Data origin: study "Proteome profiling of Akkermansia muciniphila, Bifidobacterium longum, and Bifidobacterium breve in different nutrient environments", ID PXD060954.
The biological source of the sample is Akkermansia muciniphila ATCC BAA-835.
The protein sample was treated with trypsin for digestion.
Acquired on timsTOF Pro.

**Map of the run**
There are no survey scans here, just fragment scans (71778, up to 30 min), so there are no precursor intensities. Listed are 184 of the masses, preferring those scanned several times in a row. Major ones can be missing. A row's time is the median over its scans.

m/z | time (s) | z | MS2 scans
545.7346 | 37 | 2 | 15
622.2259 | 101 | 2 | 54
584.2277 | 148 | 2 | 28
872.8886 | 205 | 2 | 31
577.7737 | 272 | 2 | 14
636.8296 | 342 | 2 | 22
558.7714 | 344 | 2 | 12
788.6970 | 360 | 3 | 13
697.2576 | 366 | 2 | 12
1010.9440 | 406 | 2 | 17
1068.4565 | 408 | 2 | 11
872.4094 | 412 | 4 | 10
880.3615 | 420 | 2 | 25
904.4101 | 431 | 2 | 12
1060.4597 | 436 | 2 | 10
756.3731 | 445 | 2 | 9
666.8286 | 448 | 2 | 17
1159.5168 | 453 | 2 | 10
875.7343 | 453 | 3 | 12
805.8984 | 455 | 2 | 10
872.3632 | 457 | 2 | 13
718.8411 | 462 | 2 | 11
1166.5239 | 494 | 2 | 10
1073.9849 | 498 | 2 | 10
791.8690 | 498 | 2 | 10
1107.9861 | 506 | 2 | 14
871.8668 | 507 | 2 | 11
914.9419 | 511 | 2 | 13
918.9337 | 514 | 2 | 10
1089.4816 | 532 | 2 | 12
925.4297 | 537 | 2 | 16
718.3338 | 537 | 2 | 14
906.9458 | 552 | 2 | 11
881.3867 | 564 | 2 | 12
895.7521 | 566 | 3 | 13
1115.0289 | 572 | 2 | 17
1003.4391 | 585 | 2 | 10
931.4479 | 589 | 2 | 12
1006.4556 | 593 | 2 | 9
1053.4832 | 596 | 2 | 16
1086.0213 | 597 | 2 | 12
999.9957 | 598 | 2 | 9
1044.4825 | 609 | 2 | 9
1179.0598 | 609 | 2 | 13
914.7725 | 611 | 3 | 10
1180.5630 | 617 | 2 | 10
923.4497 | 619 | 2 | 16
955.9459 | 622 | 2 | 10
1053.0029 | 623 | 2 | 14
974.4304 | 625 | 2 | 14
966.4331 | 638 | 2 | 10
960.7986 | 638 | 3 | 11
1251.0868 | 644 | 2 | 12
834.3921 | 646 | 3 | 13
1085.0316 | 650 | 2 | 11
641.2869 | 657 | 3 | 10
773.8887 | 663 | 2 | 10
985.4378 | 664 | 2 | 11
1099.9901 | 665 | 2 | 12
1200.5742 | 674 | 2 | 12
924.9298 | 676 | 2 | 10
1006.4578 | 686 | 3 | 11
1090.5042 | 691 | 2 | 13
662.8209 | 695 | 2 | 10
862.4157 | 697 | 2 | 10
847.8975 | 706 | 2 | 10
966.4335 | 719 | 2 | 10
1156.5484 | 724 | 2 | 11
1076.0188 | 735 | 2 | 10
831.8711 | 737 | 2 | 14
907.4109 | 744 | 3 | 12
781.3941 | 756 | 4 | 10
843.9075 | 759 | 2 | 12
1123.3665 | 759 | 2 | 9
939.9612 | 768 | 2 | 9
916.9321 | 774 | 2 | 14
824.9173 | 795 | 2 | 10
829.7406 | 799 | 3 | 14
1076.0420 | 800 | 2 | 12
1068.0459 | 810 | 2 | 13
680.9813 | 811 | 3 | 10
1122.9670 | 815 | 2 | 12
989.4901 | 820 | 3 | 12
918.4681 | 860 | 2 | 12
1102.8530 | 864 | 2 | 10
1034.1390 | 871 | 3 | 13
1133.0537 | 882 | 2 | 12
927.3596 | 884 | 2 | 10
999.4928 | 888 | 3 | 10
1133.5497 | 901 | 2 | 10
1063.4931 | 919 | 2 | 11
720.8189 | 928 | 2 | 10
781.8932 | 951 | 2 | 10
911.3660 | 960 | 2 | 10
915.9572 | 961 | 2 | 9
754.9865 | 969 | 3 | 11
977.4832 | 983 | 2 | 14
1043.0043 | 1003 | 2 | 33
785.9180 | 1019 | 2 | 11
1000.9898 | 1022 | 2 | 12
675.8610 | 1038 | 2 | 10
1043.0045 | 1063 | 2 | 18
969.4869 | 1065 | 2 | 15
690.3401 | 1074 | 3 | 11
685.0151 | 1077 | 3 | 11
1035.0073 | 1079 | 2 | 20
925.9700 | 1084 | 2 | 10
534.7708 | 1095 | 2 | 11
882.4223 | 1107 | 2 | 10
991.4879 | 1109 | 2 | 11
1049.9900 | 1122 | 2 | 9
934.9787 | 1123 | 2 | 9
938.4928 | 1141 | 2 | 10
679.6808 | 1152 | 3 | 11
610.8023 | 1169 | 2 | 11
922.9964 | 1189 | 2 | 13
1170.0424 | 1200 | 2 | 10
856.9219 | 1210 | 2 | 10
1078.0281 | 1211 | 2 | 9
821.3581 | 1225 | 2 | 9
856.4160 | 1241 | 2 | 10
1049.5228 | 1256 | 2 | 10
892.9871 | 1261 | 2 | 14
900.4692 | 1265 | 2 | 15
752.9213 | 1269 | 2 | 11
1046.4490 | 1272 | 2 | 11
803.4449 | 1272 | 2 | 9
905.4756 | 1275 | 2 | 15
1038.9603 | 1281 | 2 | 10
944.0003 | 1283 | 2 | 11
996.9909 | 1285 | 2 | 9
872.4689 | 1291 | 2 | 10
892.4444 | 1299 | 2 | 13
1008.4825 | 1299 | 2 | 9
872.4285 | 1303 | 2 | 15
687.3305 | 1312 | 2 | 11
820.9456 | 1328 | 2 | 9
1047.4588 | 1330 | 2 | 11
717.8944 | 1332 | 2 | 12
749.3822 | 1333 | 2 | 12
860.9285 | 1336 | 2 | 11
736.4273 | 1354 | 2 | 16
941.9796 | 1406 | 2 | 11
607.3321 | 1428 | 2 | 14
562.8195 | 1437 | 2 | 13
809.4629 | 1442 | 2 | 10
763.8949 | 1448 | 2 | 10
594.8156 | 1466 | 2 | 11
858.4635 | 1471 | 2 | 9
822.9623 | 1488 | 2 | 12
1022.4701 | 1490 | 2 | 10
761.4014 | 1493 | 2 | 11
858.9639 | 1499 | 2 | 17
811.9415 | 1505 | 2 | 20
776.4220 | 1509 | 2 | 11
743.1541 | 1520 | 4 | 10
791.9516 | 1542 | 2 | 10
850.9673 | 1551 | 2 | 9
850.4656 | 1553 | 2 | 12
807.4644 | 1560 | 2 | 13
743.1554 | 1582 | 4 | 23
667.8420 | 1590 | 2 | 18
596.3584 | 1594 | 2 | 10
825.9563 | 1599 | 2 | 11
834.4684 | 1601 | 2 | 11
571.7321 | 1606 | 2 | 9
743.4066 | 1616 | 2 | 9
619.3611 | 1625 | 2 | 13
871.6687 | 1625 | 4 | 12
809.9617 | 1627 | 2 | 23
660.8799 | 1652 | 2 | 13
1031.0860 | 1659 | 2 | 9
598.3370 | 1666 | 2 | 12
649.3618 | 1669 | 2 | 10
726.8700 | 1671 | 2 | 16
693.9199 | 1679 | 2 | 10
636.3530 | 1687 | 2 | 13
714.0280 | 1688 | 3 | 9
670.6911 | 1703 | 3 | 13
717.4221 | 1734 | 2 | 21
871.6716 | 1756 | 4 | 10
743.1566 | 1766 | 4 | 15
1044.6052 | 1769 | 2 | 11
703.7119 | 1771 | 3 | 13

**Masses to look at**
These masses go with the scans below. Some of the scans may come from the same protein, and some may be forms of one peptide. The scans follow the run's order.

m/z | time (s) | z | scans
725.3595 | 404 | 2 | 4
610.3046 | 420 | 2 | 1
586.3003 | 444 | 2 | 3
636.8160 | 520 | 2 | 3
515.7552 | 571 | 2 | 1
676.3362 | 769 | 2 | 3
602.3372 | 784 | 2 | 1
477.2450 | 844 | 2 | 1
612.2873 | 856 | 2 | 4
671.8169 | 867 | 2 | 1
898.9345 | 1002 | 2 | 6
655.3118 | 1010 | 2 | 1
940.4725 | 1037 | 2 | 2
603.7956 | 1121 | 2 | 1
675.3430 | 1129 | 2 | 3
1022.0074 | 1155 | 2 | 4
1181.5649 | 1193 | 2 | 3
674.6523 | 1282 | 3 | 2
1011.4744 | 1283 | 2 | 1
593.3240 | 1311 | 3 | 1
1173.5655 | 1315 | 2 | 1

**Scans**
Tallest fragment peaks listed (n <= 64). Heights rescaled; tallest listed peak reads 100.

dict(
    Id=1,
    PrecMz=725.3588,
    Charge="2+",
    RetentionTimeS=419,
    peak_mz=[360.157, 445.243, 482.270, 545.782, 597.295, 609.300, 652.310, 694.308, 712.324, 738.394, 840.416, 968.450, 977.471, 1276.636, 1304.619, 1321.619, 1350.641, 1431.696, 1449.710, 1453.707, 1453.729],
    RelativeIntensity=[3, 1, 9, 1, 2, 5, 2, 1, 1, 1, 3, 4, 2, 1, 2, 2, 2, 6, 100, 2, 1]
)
What each peak is: 482.270 is y4; 597.295 is y5; 712.324 is y6; 840.416 is y7; 977.471 is y8; 545.782 is y9^2; 1350.641 is y11; 360.157 is b3; 738.394 is b6; 968.450 is b8; 652.310 is b11^2; 694.308 is y6-H2O; 1449.710 is p
Top candidate: VMELHKDDPTHK, confident, 99%
From: Tetratricopeptide TPR_2 repeat protein (Amuc_0544, B2UP12)

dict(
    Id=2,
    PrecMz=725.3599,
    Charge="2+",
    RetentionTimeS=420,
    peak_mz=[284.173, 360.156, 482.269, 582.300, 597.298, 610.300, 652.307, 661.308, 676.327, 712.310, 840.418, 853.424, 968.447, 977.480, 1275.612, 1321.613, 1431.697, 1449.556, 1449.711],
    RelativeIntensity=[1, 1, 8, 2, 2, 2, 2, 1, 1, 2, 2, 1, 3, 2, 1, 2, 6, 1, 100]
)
The same precursor as scan 1 and at about the same time. Recurring here: that scan's b3, b8, b11^2, y4, y5, y7 and y8.
What each peak is: 284.173 is y2; 482.269 is y4; 597.298 is y5; 840.418 is y7; 977.480 is y8; 360.156 is b3; 610.300 is b5; 853.424 is b7; 968.447 is b8; 652.307 is b11^2; 1449.711 is p
Top candidate: VMELHKDDPTHK, confident, 99%
From: Tetratricopeptide TPR_2 repeat protein (Amuc_0544, B2UP12)

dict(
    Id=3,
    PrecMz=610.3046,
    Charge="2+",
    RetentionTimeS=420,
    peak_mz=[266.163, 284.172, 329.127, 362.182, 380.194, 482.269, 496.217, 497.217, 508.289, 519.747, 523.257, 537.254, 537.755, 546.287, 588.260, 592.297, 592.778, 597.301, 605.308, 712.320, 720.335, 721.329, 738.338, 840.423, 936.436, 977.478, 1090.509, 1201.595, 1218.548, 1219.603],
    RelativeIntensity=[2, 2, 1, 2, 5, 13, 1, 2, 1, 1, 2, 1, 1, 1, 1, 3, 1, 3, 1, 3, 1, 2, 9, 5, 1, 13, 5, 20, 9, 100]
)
Against scan 1, the neutral mass is about 230.11 Da lighter. Recurring here: scan 1's y4, y5, y6, y7 and y8. Shifted by that mass, divided by the ion's charge: scan 1's b6 to 508.289 (b4 here), b8 to 738.338 (b6 here), b11^2 to 537.254 (b9^2 here).
What each peak is: 284.172 is y2; 482.269 is y4; 597.301 is y5; 712.320 is y6; 840.423 is y7; 977.478 is y8; 380.194 is b3; 508.289 is b4; 738.338 is b6; 936.436 is b8; 537.254 is b9^2; 266.163 is y2-H2O; 362.182 is b3-H2O; 605.308 is b5-H2O; 720.335 is b6-H2O; 721.329 is b6-NH3; 1219.603 is p; 496.217 is int(HKDD); 537.755 is b9^2 13C
Top candidate: ELHKDDPTHK, confident, 99%
From: Tetratricopeptide TPR_2 repeat protein (Amuc_0544, B2UP12)

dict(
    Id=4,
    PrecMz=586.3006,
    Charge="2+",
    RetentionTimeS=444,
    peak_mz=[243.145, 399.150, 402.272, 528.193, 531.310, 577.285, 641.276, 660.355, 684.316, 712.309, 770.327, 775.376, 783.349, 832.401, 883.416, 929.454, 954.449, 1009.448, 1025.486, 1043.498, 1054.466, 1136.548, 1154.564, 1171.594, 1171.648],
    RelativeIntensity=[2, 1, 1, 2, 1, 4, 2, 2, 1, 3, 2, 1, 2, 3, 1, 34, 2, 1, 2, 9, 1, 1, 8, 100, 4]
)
What each peak is: 402.272 is y4; 531.310 is y5; 660.355 is y6; 775.376 is y7; 832.401 is y8; 929.454 is y9; 1043.498 is y10; 243.145 is b2; 770.327 is b7; 883.416 is b8; 954.449 is b9; 1025.486 is b10; 577.285 is p-H2O^2; 1171.594 is p; 399.150 is int(PGDE); 528.193 is int(PGDEE); 641.276 is int(PGDEEL)
Top candidate: KNPGDEELAAK, confident, 99%
From: Tetratricopeptide TPR_2 repeat protein (Amuc_0544, B2UP12)

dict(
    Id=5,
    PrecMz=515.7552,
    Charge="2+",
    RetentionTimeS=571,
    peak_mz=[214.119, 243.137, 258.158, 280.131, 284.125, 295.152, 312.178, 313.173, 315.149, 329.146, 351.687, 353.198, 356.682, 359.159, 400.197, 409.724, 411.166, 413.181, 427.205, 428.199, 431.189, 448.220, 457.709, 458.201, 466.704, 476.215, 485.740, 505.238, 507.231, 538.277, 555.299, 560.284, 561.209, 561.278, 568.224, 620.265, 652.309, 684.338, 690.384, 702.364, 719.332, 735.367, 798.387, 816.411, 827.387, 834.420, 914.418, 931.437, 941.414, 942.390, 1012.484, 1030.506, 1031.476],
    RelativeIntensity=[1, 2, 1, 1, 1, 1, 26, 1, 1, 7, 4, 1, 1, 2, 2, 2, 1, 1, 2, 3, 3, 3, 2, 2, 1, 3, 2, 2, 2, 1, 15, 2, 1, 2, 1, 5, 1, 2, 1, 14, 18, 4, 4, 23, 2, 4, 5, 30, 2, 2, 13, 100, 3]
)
What each peak is: 312.178 is y2; 427.205 is y3; 555.299 is y4; 702.364 is y5; 351.687 is y5^2; 816.411 is y6; 931.437 is y7; 329.146 is b3; 476.215 is b4; 719.332 is b6; 295.152 is y2-NH3; 538.277 is y4-NH3; 400.197 is y6-NH3^2; 914.418 is y7-NH3; 457.709 is y7-NH3^2; 458.201 is b4-H2O; 448.220 is a4; 1030.506 is p; 505.238 is int(DNFK)
Top candidate: VDNFKDHR, confident, 99%
From: Tetratricopeptide TPR_2 repeat protein (Amuc_0544, B2UP12)

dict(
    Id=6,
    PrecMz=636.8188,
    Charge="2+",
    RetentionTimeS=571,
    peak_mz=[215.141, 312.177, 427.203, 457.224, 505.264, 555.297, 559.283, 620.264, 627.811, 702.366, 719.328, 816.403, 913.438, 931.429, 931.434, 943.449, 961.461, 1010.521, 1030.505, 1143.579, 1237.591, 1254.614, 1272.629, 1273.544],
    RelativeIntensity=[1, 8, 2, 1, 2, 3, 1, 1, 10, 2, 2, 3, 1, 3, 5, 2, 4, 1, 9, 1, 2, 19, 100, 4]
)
Compared with scan 5, this peptide measures about 242.13 Da heavier. The peaks in common include that scan's y2, y3, y4, y5, y6 and y7. Moved by the same mass: scan 5's b6 to 961.461 (b8 here).
What each peak is: 312.177 is y2; 427.203 is y3; 555.297 is y4; 702.366 is y5; 816.403 is y6; 931.434 is y7; 1030.505 is y8; 1143.579 is y9; 457.224 is b4; 961.461 is b8; 913.438 is y7-H2O; 943.449 is b8-H2O; 215.141 is a2; 627.811 is p-H2O^2; 1272.629 is p
Top candidate: EIVDNFKDHR, confident, 99%
From: Tetratricopeptide TPR_2 repeat protein (Amuc_0544, B2UP12)

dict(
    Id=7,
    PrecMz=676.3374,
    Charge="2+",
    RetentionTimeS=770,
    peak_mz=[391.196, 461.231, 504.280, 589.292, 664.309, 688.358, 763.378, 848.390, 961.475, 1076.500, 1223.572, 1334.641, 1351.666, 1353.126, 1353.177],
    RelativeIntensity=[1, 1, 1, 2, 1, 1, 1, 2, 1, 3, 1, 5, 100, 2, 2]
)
What each peak is: 461.231 is y4; 589.292 is y5; 688.358 is y6; 848.390 is y7; 961.475 is y8; 1076.500 is y9; 1223.572 is y10; 391.196 is b3; 504.280 is b4; 664.309 is b5; 763.378 is b6; 1351.666 is p
Top candidate: KFDLC[+57.0215]VQQADK, probable, 90%
From: Tetratricopeptide TPR_2 repeat protein (Amuc_0544, B2UP12)

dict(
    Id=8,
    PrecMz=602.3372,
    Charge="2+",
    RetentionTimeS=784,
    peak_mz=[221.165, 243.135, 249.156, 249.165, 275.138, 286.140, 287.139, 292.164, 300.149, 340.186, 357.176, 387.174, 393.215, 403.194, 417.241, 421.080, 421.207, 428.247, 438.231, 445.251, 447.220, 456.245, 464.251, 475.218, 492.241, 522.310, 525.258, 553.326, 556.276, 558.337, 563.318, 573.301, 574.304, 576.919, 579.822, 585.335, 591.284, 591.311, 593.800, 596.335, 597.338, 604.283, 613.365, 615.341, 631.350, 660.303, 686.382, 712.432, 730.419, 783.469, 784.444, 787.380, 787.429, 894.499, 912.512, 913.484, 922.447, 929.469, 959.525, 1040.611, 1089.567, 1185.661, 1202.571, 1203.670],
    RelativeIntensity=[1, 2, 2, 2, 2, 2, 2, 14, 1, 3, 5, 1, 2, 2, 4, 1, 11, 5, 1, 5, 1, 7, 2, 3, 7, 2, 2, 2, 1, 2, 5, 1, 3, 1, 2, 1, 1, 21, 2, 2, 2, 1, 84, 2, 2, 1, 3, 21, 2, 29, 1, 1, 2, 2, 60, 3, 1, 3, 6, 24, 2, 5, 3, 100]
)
What each peak is: 417.241 is y3; 613.365 is y5; 712.432 is y6; 783.469 is y7; 912.512 is y8; 1040.611 is y9; 292.164 is b2; 421.207 is b3; 492.241 is b4; 591.311 is b5; 787.429 is b7; 596.335 is y5-NH3; 894.499 is y8-H2O; 275.138 is b2-NH3; 403.194 is b3-H2O; 475.218 is b4-NH3; 573.301 is b5-H2O; 393.215 is a3; 464.251 is a4; 563.318 is a5; 1203.670 is p; 243.135 is int(LE); 428.247 is int(KEAV)
Top candidate: YKEAVPVLER, confident, 99%
From: Tetratricopeptide TPR_2 repeat protein (Amuc_0544, B2UP12)

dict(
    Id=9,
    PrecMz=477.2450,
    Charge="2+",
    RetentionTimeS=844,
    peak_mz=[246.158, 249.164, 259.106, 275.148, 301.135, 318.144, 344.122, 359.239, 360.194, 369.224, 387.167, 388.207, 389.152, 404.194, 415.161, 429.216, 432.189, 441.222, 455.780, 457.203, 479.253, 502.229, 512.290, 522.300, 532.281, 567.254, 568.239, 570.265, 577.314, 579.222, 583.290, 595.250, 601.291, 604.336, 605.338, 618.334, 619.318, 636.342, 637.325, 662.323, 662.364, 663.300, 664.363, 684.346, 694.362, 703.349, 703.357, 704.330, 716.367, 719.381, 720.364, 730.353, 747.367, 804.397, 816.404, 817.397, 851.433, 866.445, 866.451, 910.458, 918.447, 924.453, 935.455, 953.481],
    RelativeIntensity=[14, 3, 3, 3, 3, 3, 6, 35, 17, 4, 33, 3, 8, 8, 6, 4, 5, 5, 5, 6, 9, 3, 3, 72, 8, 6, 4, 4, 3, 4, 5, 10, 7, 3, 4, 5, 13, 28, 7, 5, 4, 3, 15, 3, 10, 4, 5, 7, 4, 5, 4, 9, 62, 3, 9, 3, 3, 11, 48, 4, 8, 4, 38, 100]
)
What each peak is: 246.158 is y2; 359.239 is y3; 522.300 is y4; 636.342 is y5; 719.381 is y6; 360.194 is y6^2; 866.451 is y7; 318.144 is b3; 432.189 is b4; 595.250 is b5; 619.318 is y5-NH3; 415.161 is b4-NH3; 404.194 is a4; 567.254 is a5; 953.481 is p
Top candidate: SFT[-18.0106]NYIAR, possible, 60%; alternatively S[-18.0106]FTNYIAR, unlikely, 25%
The fragments leave the site open.
From: Tetratricopeptide TPR_2 repeat protein (Amuc_0544, B2UP12)

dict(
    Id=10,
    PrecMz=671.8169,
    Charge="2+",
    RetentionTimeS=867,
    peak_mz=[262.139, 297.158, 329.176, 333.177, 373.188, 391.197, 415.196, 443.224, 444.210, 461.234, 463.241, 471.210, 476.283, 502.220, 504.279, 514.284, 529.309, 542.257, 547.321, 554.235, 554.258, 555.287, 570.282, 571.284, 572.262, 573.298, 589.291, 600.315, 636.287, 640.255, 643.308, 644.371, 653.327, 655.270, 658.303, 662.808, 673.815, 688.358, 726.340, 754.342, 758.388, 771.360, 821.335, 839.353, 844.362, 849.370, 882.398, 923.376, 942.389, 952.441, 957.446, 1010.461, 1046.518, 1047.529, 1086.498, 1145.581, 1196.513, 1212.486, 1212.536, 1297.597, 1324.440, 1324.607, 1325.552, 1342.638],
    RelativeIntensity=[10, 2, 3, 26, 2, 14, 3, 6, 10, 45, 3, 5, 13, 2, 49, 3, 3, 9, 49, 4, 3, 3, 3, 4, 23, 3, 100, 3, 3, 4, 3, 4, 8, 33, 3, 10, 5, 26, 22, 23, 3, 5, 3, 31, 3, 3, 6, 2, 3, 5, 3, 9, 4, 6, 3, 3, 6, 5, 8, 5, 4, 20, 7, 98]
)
Compared with scan 7, the neutral mass is about 9.04 Da lighter. Shared peaks include scan 7's b3, b4, y4, y5 and y6. Moved by the same mass: that scan's b5 to 655.270, b6 to 754.342, y7 to 839.353, y8 to 952.441.
What each peak is: 262.139 is y2; 333.177 is y3; 461.234 is y4; 589.291 is y5; 688.358 is y6; 839.353 is y7; 952.441 is y8; 391.197 is b3; 504.279 is b4; 655.270 is b5; 754.342 is b6; 882.398 is b7; 1010.461 is b8; 1196.513 is b10; 443.224 is y4-H2O; 444.210 is y4-NH3; 571.284 is y5-H2O; 572.262 is y5-NH3; 821.335 is y7-H2O; 373.188 is b3-H2O; 476.283 is a4; 662.808 is p-H2O^2
Top candidate: KFDLC[+47.9847]VQQADK, probable, 90%
From: Tetratricopeptide TPR_2 repeat protein (Amuc_0544, B2UP12)

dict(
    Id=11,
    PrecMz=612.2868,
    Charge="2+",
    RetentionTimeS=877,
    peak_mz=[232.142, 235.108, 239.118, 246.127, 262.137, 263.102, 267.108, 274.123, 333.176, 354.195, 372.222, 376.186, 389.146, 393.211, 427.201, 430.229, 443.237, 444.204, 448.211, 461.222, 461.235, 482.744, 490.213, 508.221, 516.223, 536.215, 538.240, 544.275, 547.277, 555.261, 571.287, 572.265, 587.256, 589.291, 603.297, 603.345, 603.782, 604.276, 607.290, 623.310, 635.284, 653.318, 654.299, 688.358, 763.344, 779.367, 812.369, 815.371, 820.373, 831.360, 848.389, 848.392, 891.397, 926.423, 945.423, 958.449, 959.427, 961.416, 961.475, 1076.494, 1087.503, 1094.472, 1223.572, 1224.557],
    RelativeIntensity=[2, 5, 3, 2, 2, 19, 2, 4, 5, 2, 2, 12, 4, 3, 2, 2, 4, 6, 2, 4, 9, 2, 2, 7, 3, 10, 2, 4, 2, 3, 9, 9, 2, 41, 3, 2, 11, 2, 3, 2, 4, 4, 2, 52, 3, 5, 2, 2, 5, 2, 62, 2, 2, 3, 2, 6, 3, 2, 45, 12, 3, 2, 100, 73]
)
Against scan 7, this peptide measures about 128.10 Da lighter. Recurring here: that scan's y4, y5, y6, y7, y8 and y9. Moved by the same mass: that scan's b3 to 263.102 (b2 here), b4 to 376.186 (b3 here), b5 to 536.215 (b4 here), b6 to 635.284 (b5 here).
What each peak is: 262.137 is y2; 333.176 is y3; 461.235 is y4; 589.291 is y5; 688.358 is y6; 848.392 is y7; 961.475 is y8; 1076.494 is y9; 263.102 is b2; 376.186 is b3; 536.215 is b4; 635.284 is b5; 763.344 is b6; 891.397 is b7; 444.204 is y4-NH3; 571.287 is y5-H2O; 572.265 is y5-NH3; 831.360 is y7-NH3; 235.108 is a2; 508.221 is a4; 607.290 is a5; 603.782 is p-NH3^2; 1223.572 is p; 246.127 is int(LC[+57.0215]-CO); 274.123 is int(LC[+57.0215]); 389.146 is int(DLC[+57.0215]); 516.223 is int(C[+57.0215]VQQ)
Top candidate: FDLC[+57.0215]VQQADK, confident, 99%
From: Tetratricopeptide TPR_2 repeat protein (Amuc_0544, B2UP12)

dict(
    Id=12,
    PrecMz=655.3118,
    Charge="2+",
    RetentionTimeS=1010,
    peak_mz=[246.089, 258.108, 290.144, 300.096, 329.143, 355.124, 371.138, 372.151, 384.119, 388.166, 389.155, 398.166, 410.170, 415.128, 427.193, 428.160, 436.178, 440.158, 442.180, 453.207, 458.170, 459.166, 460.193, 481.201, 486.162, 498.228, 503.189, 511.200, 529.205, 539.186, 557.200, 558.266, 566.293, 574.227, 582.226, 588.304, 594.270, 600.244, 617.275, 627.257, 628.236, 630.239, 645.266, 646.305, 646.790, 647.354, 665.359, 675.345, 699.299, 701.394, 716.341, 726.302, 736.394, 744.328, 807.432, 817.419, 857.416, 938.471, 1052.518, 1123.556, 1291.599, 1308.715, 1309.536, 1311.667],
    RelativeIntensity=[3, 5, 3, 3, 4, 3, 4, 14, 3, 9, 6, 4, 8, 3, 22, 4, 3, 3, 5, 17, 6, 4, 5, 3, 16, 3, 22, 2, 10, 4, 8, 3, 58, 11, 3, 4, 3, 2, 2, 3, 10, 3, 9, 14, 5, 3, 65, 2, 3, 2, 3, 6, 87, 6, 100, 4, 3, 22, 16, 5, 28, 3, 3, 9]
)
What each peak is: 290.144 is y2; 453.207 is y3; 566.293 is y4; 665.359 is y5; 736.394 is y6; 807.432 is y7; 938.471 is y8; 1052.518 is y9; 1123.556 is y10; 258.108 is b3; 372.151 is b4; 503.189 is b5; 574.227 is b6; 645.266 is b7; 744.328 is b8; 857.416 is b9; 436.178 is y3-NH3; 647.354 is y5-H2O; 355.124 is b4-NH3; 486.162 is b5-NH3; 557.200 is b6-NH3; 627.257 is b7-H2O; 628.236 is b7-NH3; 716.341 is a8; 646.305 is p-H2O^2; 646.790 is p-NH3^2; 246.089 is int(NM); 388.166 is int(ANMA)
Top candidate: GEANMAAVLYDR, confident, 99%
From: Tetratricopeptide TPR_2 repeat protein (Amuc_0544, B2UP12)

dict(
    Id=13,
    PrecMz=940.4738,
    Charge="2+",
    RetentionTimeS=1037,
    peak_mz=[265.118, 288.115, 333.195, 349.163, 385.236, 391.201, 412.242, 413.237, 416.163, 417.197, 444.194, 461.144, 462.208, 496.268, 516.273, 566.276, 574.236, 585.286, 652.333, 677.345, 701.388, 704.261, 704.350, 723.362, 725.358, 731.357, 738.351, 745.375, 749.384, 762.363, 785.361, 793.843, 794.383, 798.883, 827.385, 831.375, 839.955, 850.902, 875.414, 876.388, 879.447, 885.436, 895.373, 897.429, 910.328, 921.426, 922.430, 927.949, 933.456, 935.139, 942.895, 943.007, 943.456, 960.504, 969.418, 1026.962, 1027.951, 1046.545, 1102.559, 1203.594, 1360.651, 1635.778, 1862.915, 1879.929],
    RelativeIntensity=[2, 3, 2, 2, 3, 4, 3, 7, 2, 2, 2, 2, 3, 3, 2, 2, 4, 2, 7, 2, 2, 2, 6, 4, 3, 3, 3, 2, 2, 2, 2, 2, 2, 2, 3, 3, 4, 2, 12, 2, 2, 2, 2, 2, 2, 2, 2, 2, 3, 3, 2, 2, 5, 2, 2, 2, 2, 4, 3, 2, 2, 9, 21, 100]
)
What each peak is: 704.350 is y6; 875.414 is y8; 1102.559 is y10; 1203.594 is y11; 798.883 is y14^2; 827.385 is y15^2; 413.237 is b4; 677.345 is b6; 585.286 is y5-H2O; 725.358 is y13-H2O^2; 1635.778 is y15-H2O; 496.268 is b5-H2O; 1879.929 is p
Top candidate: LLGETYTNLGNTDEAIR, probable, 85%
From: Tetratricopeptide TPR_2 repeat protein (Amuc_0544, B2UP12)

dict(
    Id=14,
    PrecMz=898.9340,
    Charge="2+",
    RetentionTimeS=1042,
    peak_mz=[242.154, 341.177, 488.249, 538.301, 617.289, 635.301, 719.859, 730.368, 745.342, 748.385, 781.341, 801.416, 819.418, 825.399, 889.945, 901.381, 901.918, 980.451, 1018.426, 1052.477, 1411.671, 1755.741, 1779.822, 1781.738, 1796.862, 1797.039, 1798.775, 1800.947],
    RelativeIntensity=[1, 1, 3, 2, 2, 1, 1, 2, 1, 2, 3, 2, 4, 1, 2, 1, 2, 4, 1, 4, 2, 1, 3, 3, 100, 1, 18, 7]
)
What each peak is: 825.399 is y15^2; 488.249 is b4; 745.342 is b7; 889.945 is p-H2O^2; 1796.862 is p
Top candidate: FPDKGEANMAAVLYDR, possible, 60%
From: Tetratricopeptide TPR_2 repeat protein (Amuc_0544, B2UP12), if the peptide is right

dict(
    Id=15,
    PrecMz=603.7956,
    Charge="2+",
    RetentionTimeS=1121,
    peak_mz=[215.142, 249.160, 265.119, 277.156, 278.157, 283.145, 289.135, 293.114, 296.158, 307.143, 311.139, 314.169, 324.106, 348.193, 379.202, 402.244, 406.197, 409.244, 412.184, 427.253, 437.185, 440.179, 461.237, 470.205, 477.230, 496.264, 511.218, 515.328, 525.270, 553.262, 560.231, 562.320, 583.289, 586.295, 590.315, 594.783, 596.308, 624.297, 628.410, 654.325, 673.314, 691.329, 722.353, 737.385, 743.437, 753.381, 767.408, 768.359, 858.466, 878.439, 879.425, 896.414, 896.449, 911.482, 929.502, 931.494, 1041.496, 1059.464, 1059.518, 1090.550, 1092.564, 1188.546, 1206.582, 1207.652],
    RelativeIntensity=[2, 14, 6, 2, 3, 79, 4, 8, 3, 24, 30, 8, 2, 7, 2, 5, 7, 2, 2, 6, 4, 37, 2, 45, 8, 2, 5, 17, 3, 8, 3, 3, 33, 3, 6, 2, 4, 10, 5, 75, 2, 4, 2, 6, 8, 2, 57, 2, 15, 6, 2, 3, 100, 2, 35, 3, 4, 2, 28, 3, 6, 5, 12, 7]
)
What each peak is: 307.143 is y2; 470.205 is y3; 583.289 is y4; 654.325 is y5; 767.408 is y6; 896.449 is y7; 1059.518 is y8; 311.139 is b2; 440.179 is b3; 553.262 is b4; 624.297 is b5; 737.385 is b6; 878.439 is y7-H2O; 879.425 is y7-NH3; 1041.496 is y8-H2O; 283.145 is a2; 412.184 is a3; 525.270 is a4; 596.308 is a5; 594.783 is p-H2O^2; 1206.582 is p; 265.119 is int(YE-CO); 293.114 is int(YE); 296.158 is int(ELA-H2O); 314.169 is int(ELA); 406.197 is int(YEL); 427.253 is int(ELAL); 437.185 is int(LYC[+57.0215]); 477.230 is int(YELA)
Top candidate: FYELALYC[+57.0215]K, confident, 99%
From: Tetratricopeptide TPR_2 repeat protein (Amuc_0544, B2UP12)
Probably co-isolated: LYADDILLNR (2+), giving 348.193 is b3; 402.244 is y3; 515.328 is y4; 628.410 is y5; 691.329 is b6; 743.437 is y6; 858.466 is y7; 929.502 is y8; 1092.564 is y9

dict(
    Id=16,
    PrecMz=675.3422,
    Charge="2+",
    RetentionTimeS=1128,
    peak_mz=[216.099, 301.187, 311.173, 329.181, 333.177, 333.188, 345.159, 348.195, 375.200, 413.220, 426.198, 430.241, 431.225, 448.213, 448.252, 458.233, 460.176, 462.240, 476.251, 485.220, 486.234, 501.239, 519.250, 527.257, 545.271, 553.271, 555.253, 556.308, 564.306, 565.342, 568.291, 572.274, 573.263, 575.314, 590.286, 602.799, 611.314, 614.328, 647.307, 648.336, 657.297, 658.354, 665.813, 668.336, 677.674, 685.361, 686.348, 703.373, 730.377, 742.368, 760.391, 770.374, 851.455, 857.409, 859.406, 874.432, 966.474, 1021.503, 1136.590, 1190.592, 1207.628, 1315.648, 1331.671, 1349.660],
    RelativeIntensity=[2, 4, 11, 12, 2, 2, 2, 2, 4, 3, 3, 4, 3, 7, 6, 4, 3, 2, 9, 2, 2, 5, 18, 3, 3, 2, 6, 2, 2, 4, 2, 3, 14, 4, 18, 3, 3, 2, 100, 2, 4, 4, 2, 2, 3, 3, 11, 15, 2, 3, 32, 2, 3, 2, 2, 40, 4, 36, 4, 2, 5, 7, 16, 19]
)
What each peak is: 333.188 is y3; 448.213 is y4; 519.250 is y5; 647.307 is y7; 874.432 is y9; 1021.503 is y10; 611.314 is y12^2; 216.099 is b3; 329.181 is b4; 476.251 is b5; 590.286 is b6; 703.373 is b7; 760.391 is b8; 501.239 is y5-H2O; 857.409 is y9-NH3; 602.799 is y12-NH3^2; 311.173 is b4-H2O; 458.233 is b5-H2O; 572.274 is b6-H2O; 573.263 is b6-NH3; 685.361 is b7-H2O; 686.348 is b7-NH3; 301.187 is a4; 448.252 is a5; 375.200 is int(LFN)
Top candidate: GASLFNLGAADASR, confident, 99%
From: Tetratricopeptide TPR_2 repeat protein (Amuc_0544, B2UP12)

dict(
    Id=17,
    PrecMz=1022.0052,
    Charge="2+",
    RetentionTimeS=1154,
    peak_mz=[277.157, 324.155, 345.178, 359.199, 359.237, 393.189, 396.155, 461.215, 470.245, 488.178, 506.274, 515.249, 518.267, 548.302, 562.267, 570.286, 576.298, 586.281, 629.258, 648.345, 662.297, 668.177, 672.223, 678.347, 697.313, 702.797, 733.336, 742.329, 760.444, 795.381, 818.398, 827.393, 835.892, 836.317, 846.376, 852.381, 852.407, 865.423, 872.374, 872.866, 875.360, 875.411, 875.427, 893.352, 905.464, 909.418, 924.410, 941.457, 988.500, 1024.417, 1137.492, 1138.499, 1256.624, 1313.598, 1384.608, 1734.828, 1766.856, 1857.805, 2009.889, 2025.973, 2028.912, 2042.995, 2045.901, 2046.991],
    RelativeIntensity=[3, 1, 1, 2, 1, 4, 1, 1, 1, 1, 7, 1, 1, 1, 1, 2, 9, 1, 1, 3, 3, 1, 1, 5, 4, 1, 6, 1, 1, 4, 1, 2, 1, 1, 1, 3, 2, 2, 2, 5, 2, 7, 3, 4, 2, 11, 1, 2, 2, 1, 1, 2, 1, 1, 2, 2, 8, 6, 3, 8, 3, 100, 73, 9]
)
Against scan 13, the neutral mass is about 163.06 Da heavier. Shared peaks include scan 13's y8 and y15^2. Moved by the same mass: scan 13's b4 to 576.298 (b5 here).
What each peak is: 359.237 is y3; 818.398 is y7; 875.427 is y8; 988.500 is y9; 827.393 is y15^2; 1766.856 is y16; 277.157 is b2; 576.298 is b5; 941.457 is b8; 586.281 is y5-NH3; 875.411 is y16-NH3^2; 548.302 is a5; 2042.995 is p
Top candidate: YLLGETYTNLGNTDEAIR, probable, 85%
From: Tetratricopeptide TPR_2 repeat protein (Amuc_0544, B2UP12)

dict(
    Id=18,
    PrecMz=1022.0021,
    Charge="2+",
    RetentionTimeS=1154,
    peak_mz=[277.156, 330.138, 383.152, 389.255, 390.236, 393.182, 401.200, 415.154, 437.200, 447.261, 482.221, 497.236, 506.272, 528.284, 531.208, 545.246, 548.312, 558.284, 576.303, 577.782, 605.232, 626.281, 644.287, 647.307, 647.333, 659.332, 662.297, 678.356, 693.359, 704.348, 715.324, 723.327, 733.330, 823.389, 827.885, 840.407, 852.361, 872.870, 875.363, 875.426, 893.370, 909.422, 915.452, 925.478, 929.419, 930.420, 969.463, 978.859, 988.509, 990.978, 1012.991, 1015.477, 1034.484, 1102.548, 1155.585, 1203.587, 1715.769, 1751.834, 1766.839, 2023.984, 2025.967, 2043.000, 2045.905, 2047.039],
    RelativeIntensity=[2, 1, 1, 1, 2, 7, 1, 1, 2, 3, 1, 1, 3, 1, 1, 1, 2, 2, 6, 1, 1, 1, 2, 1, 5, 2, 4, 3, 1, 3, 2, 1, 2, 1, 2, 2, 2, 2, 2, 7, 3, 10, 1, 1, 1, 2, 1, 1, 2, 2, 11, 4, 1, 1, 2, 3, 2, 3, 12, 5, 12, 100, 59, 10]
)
Same precursor as scan 17 and at about the same time. The peaks in common include scan 17's b2, b5, y8, y9 and y16.
What each peak is: 704.348 is y6; 875.426 is y8; 988.509 is y9; 1102.548 is y10; 1203.587 is y11; 1766.839 is y16; 277.156 is b2; 390.236 is b3; 447.261 is b4; 576.303 is b5; 840.407 is b7; 558.284 is b5-H2O; 659.332 is b6-H2O; 548.312 is a5; 1012.991 is p-H2O^2; 2043.000 is p
Top candidate: YLLGETYTNLGNTDEAIR, confident, 99%
From: Tetratricopeptide TPR_2 repeat protein (Amuc_0544, B2UP12)

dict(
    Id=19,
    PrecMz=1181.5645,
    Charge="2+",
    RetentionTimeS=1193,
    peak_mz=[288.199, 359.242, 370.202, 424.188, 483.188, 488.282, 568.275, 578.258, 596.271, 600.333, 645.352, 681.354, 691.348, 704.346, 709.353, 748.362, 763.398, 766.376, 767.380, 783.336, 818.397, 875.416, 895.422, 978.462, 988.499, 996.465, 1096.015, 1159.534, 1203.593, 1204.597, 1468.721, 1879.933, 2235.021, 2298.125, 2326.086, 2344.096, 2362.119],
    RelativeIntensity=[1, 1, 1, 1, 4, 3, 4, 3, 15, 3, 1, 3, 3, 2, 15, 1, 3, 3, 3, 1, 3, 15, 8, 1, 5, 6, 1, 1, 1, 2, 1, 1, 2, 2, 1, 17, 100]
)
Relative to scan 17, the neutral mass is about 319.12 Da heavier. Recurring here: scan 17's y3, y7, y8 and y9. Moved by the same mass: that scan's b2 to 596.271 (b5 here), b5 to 895.422 (b8 here).
What each peak is: 288.199 is y2; 359.242 is y3; 488.282 is y4; 704.346 is y6; 818.397 is y7; 875.416 is y8; 988.499 is y9; 1203.593 is y11; 1879.933 is y17; 483.188 is b4; 596.271 is b5; 709.353 is b6; 766.376 is b7; 895.422 is b8; 996.465 is b9; 1159.534 is b10; 578.258 is b5-H2O; 691.348 is b6-H2O; 748.362 is b7-H2O; 978.462 is b9-H2O; 568.275 is a5; 2362.119 is p; 424.188 is int(M[+15.9949]YL); 1204.597 is y11 13C
Top candidate: TAM[+15.9949]YLLGETYTNLGNTDEAIR, confident, 99%
From: Tetratricopeptide TPR_2 repeat protein (Amuc_0544, B2UP12)

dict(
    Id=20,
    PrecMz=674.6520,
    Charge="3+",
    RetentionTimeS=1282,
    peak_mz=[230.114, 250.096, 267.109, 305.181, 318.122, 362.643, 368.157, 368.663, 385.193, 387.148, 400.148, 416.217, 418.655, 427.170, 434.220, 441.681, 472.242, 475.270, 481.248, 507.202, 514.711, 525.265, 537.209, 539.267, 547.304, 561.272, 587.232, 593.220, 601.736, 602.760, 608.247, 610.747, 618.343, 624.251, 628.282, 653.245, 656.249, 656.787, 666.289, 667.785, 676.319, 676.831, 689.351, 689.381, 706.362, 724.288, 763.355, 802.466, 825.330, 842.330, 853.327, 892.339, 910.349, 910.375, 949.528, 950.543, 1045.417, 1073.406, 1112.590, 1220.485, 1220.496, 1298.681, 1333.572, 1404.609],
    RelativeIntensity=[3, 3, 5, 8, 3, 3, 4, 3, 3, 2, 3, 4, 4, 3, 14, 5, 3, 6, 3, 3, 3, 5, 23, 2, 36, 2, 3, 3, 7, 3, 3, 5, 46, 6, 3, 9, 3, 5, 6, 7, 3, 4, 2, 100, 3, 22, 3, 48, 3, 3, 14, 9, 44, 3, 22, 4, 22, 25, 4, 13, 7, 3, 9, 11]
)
What each peak is: 305.181 is y3; 434.220 is y4; 547.304 is y5; 618.343 is y6; 689.381 is y7; 802.466 is y8; 949.528 is y9; 475.270 is y9^2; 1112.590 is y10; 1298.681 is y12; 267.109 is b2; 653.245 is b5; 724.288 is b6; 362.643 is b6^2; 853.327 is b7; 427.170 is b7^2; 910.349 is b8; 1073.406 is b9; 537.209 is b9^2; 1220.485 is b10; 610.747 is b10^2; 1333.572 is b11; 1404.609 is b12; 416.217 is y4-H2O; 676.831 is y13-NH3^2; 318.122 is b5-H2O^2; 418.655 is b7-NH3^2; 892.339 is b8-H2O; 601.736 is b10-H2O^2; 368.157 is a3; 825.330 is a7; 1045.417 is a9; 387.148 is int(EQE)
Top candidate: EHEQEAEGYFLAALESAK, probable, 95%
From: Tetratricopeptide TPR_2 repeat protein (Amuc_0544, B2UP12)

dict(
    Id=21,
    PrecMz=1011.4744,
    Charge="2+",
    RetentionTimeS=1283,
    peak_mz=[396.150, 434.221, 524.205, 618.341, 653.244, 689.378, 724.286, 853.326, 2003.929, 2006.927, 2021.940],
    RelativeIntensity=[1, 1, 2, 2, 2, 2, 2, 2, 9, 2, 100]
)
Same neutral mass as scan 20, at another charge and at about the same time. The peaks in common include scan 20's b5, b6, b7, y4, y6 and y7.
What each peak is: 434.221 is y4; 618.341 is y6; 689.378 is y7; 396.150 is b3; 524.205 is b4; 653.244 is b5; 724.286 is b6; 853.326 is b7; 2021.940 is p
Top candidate: EHEQEAEGYFLAALESAK, probable, 90%
From: Tetratricopeptide TPR_2 repeat protein (Amuc_0544, B2UP12)

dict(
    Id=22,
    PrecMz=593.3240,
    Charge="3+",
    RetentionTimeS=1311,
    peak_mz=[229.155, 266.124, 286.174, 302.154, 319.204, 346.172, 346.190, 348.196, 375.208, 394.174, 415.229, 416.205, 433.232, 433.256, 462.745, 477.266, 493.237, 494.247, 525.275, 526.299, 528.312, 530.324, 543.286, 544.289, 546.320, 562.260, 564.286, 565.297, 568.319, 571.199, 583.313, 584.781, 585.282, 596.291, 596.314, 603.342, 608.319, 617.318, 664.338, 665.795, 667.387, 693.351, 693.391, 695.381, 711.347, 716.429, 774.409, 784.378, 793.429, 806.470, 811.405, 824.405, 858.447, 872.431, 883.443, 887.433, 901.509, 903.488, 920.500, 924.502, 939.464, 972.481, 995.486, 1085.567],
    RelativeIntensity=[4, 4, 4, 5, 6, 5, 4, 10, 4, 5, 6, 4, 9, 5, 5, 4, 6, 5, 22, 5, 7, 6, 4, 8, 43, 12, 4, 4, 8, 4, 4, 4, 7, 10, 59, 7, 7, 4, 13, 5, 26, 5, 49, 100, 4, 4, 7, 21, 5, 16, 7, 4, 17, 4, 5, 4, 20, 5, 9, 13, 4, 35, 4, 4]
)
What each peak is: 546.320 is y5; 693.391 is y6; 806.470 is y7; 525.275 is b5; 596.314 is b6; 695.381 is b7; 348.196 is b7^2; 858.447 is b8; 972.481 is b9; 1085.567 is b10; 543.286 is b10^2; 415.229 is y4-H2O; 528.312 is y5-H2O; 903.488 is y8-NH3; 583.313 is y10-NH3^2; 608.319 is b11-NH3^2; 568.319 is a6; 667.387 is a7
Top candidate: RPAAEAVYNLFINATK, confident, 99%
From: Tetratricopeptide TPR_2 repeat protein (Amuc_0544, B2UP12)

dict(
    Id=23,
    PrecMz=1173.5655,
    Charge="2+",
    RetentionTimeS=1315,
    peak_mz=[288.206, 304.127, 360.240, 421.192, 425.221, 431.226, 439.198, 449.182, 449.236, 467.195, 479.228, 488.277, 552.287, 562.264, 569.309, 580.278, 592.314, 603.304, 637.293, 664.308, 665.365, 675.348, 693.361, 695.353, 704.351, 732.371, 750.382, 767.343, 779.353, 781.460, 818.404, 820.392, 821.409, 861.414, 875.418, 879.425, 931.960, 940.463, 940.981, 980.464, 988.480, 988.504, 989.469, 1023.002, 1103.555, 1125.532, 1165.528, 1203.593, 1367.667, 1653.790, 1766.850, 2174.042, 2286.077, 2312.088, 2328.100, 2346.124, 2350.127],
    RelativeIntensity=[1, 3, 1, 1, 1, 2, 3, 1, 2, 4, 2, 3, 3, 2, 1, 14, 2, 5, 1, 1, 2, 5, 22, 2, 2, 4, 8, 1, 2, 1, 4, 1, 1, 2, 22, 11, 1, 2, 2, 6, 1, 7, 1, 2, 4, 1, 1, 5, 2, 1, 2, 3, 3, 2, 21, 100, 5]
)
Against scan 19, this peptide measures about 16.00 Da lighter. The peaks in common include scan 19's y2, y4, y6, y7, y8, y9 and y11. Moved by the same mass: scan 19's b4 to 467.195, b5 to 580.278, b6 to 693.361, b7 to 750.382, b8 to 879.425.
What each peak is: 288.206 is y2; 488.277 is y4; 603.304 is y5; 704.351 is y6; 818.404 is y7; 875.418 is y8; 988.504 is y9; 1203.593 is y11; 1653.790 is y15; 1766.850 is y16; 940.463 is y17^2; 2174.042 is y19; 304.127 is b3; 467.195 is b4; 580.278 is b5; 693.361 is b6; 750.382 is b7; 879.425 is b8; 980.464 is b9; 931.960 is y17-NH3^2; 449.182 is b4-H2O; 562.264 is b5-H2O; 675.348 is b6-H2O; 732.371 is b7-H2O; 861.414 is b8-H2O; 1125.532 is b10-H2O; 439.198 is a4; 552.287 is a5; 665.365 is a6; 2346.124 is p; 479.228 is int(AMYL)
Top candidate: TAMYLLGETYTNLGNTDEAIR, confident, 99%
From: Tetratricopeptide TPR_2 repeat protein (Amuc_0544, B2UP12)

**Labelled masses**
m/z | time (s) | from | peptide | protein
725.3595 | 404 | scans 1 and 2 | VMELHKDDPTHK | Tetratricopeptide TPR_2 repeat protein (B2UP12)
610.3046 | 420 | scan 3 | ELHKDDPTHK | Tetratricopeptide TPR_2 repeat protein (B2UP12)
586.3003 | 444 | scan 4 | KNPGDEELAAK | Tetratricopeptide TPR_2 repeat protein (B2UP12)
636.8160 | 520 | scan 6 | EIVDNFKDHR | Tetratricopeptide TPR_2 repeat protein (B2UP12)
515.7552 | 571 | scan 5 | VDNFKDHR | Tetratricopeptide TPR_2 repeat protein (B2UP12)
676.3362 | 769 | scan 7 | KFDLC[+57.0215]VQQADK | Tetratricopeptide TPR_2 repeat protein (B2UP12)
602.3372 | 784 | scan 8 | YKEAVPVLER | Tetratricopeptide TPR_2 repeat protein (B2UP12)
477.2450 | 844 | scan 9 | SFT[-18.0106]NYIAR (site uncertain) | Tetratricopeptide TPR_2 repeat protein (B2UP12)
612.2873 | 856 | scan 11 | FDLC[+57.0215]VQQADK | Tetratricopeptide TPR_2 repeat protein (B2UP12)
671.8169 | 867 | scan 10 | KFDLC[+47.9847]VQQADK | Tetratricopeptide TPR_2 repeat protein (B2UP12)
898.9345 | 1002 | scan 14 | FPDKGEANMAAVLYDR (uncertain) | Tetratricopeptide TPR_2 repeat protein (B2UP12), if the peptide is right
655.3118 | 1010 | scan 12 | GEANMAAVLYDR | Tetratricopeptide TPR_2 repeat protein (B2UP12)
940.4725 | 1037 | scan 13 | LLGETYTNLGNTDEAIR | Tetratricopeptide TPR_2 repeat protein (B2UP12)
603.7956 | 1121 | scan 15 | FYELALYC[+57.0215]K | Tetratricopeptide TPR_2 repeat protein (B2UP12)
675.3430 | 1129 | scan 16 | GASLFNLGAADASR | Tetratricopeptide TPR_2 repeat protein (B2UP12)
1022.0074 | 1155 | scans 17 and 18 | YLLGETYTNLGNTDEAIR | Tetratricopeptide TPR_2 repeat protein (B2UP12)
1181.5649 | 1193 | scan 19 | TAM[+15.9949]YLLGETYTNLGNTDEAIR | Tetratricopeptide TPR_2 repeat protein (B2UP12)
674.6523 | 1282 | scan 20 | EHEQEAEGYFLAALESAK | Tetratricopeptide TPR_2 repeat protein (B2UP12)
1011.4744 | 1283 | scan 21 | EHEQEAEGYFLAALESAK | Tetratricopeptide TPR_2 repeat protein (B2UP12)
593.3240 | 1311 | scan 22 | RPAAEAVYNLFINATK | Tetratricopeptide TPR_2 repeat protein (B2UP12)
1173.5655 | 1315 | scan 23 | TAMYLLGETYTNLGNTDEAIR | Tetratricopeptide TPR_2 repeat protein (B2UP12)

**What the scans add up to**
- Scans 1, 2, 3, 4, 5, 6, 7, 8, 9, 10, 11, 12, 13, 15, 16, 17, 18, 19, 20, 21, 22 and 23: 17 peptides of Tetratricopeptide TPR_2 repeat protein (Amuc_0544, B2UP12). These scans cover residues 429-484, 497-525, 530-541, 549-559, 563-572, 590-607 and 613-628 of its 1077 residues. Scan 14 may belong here too.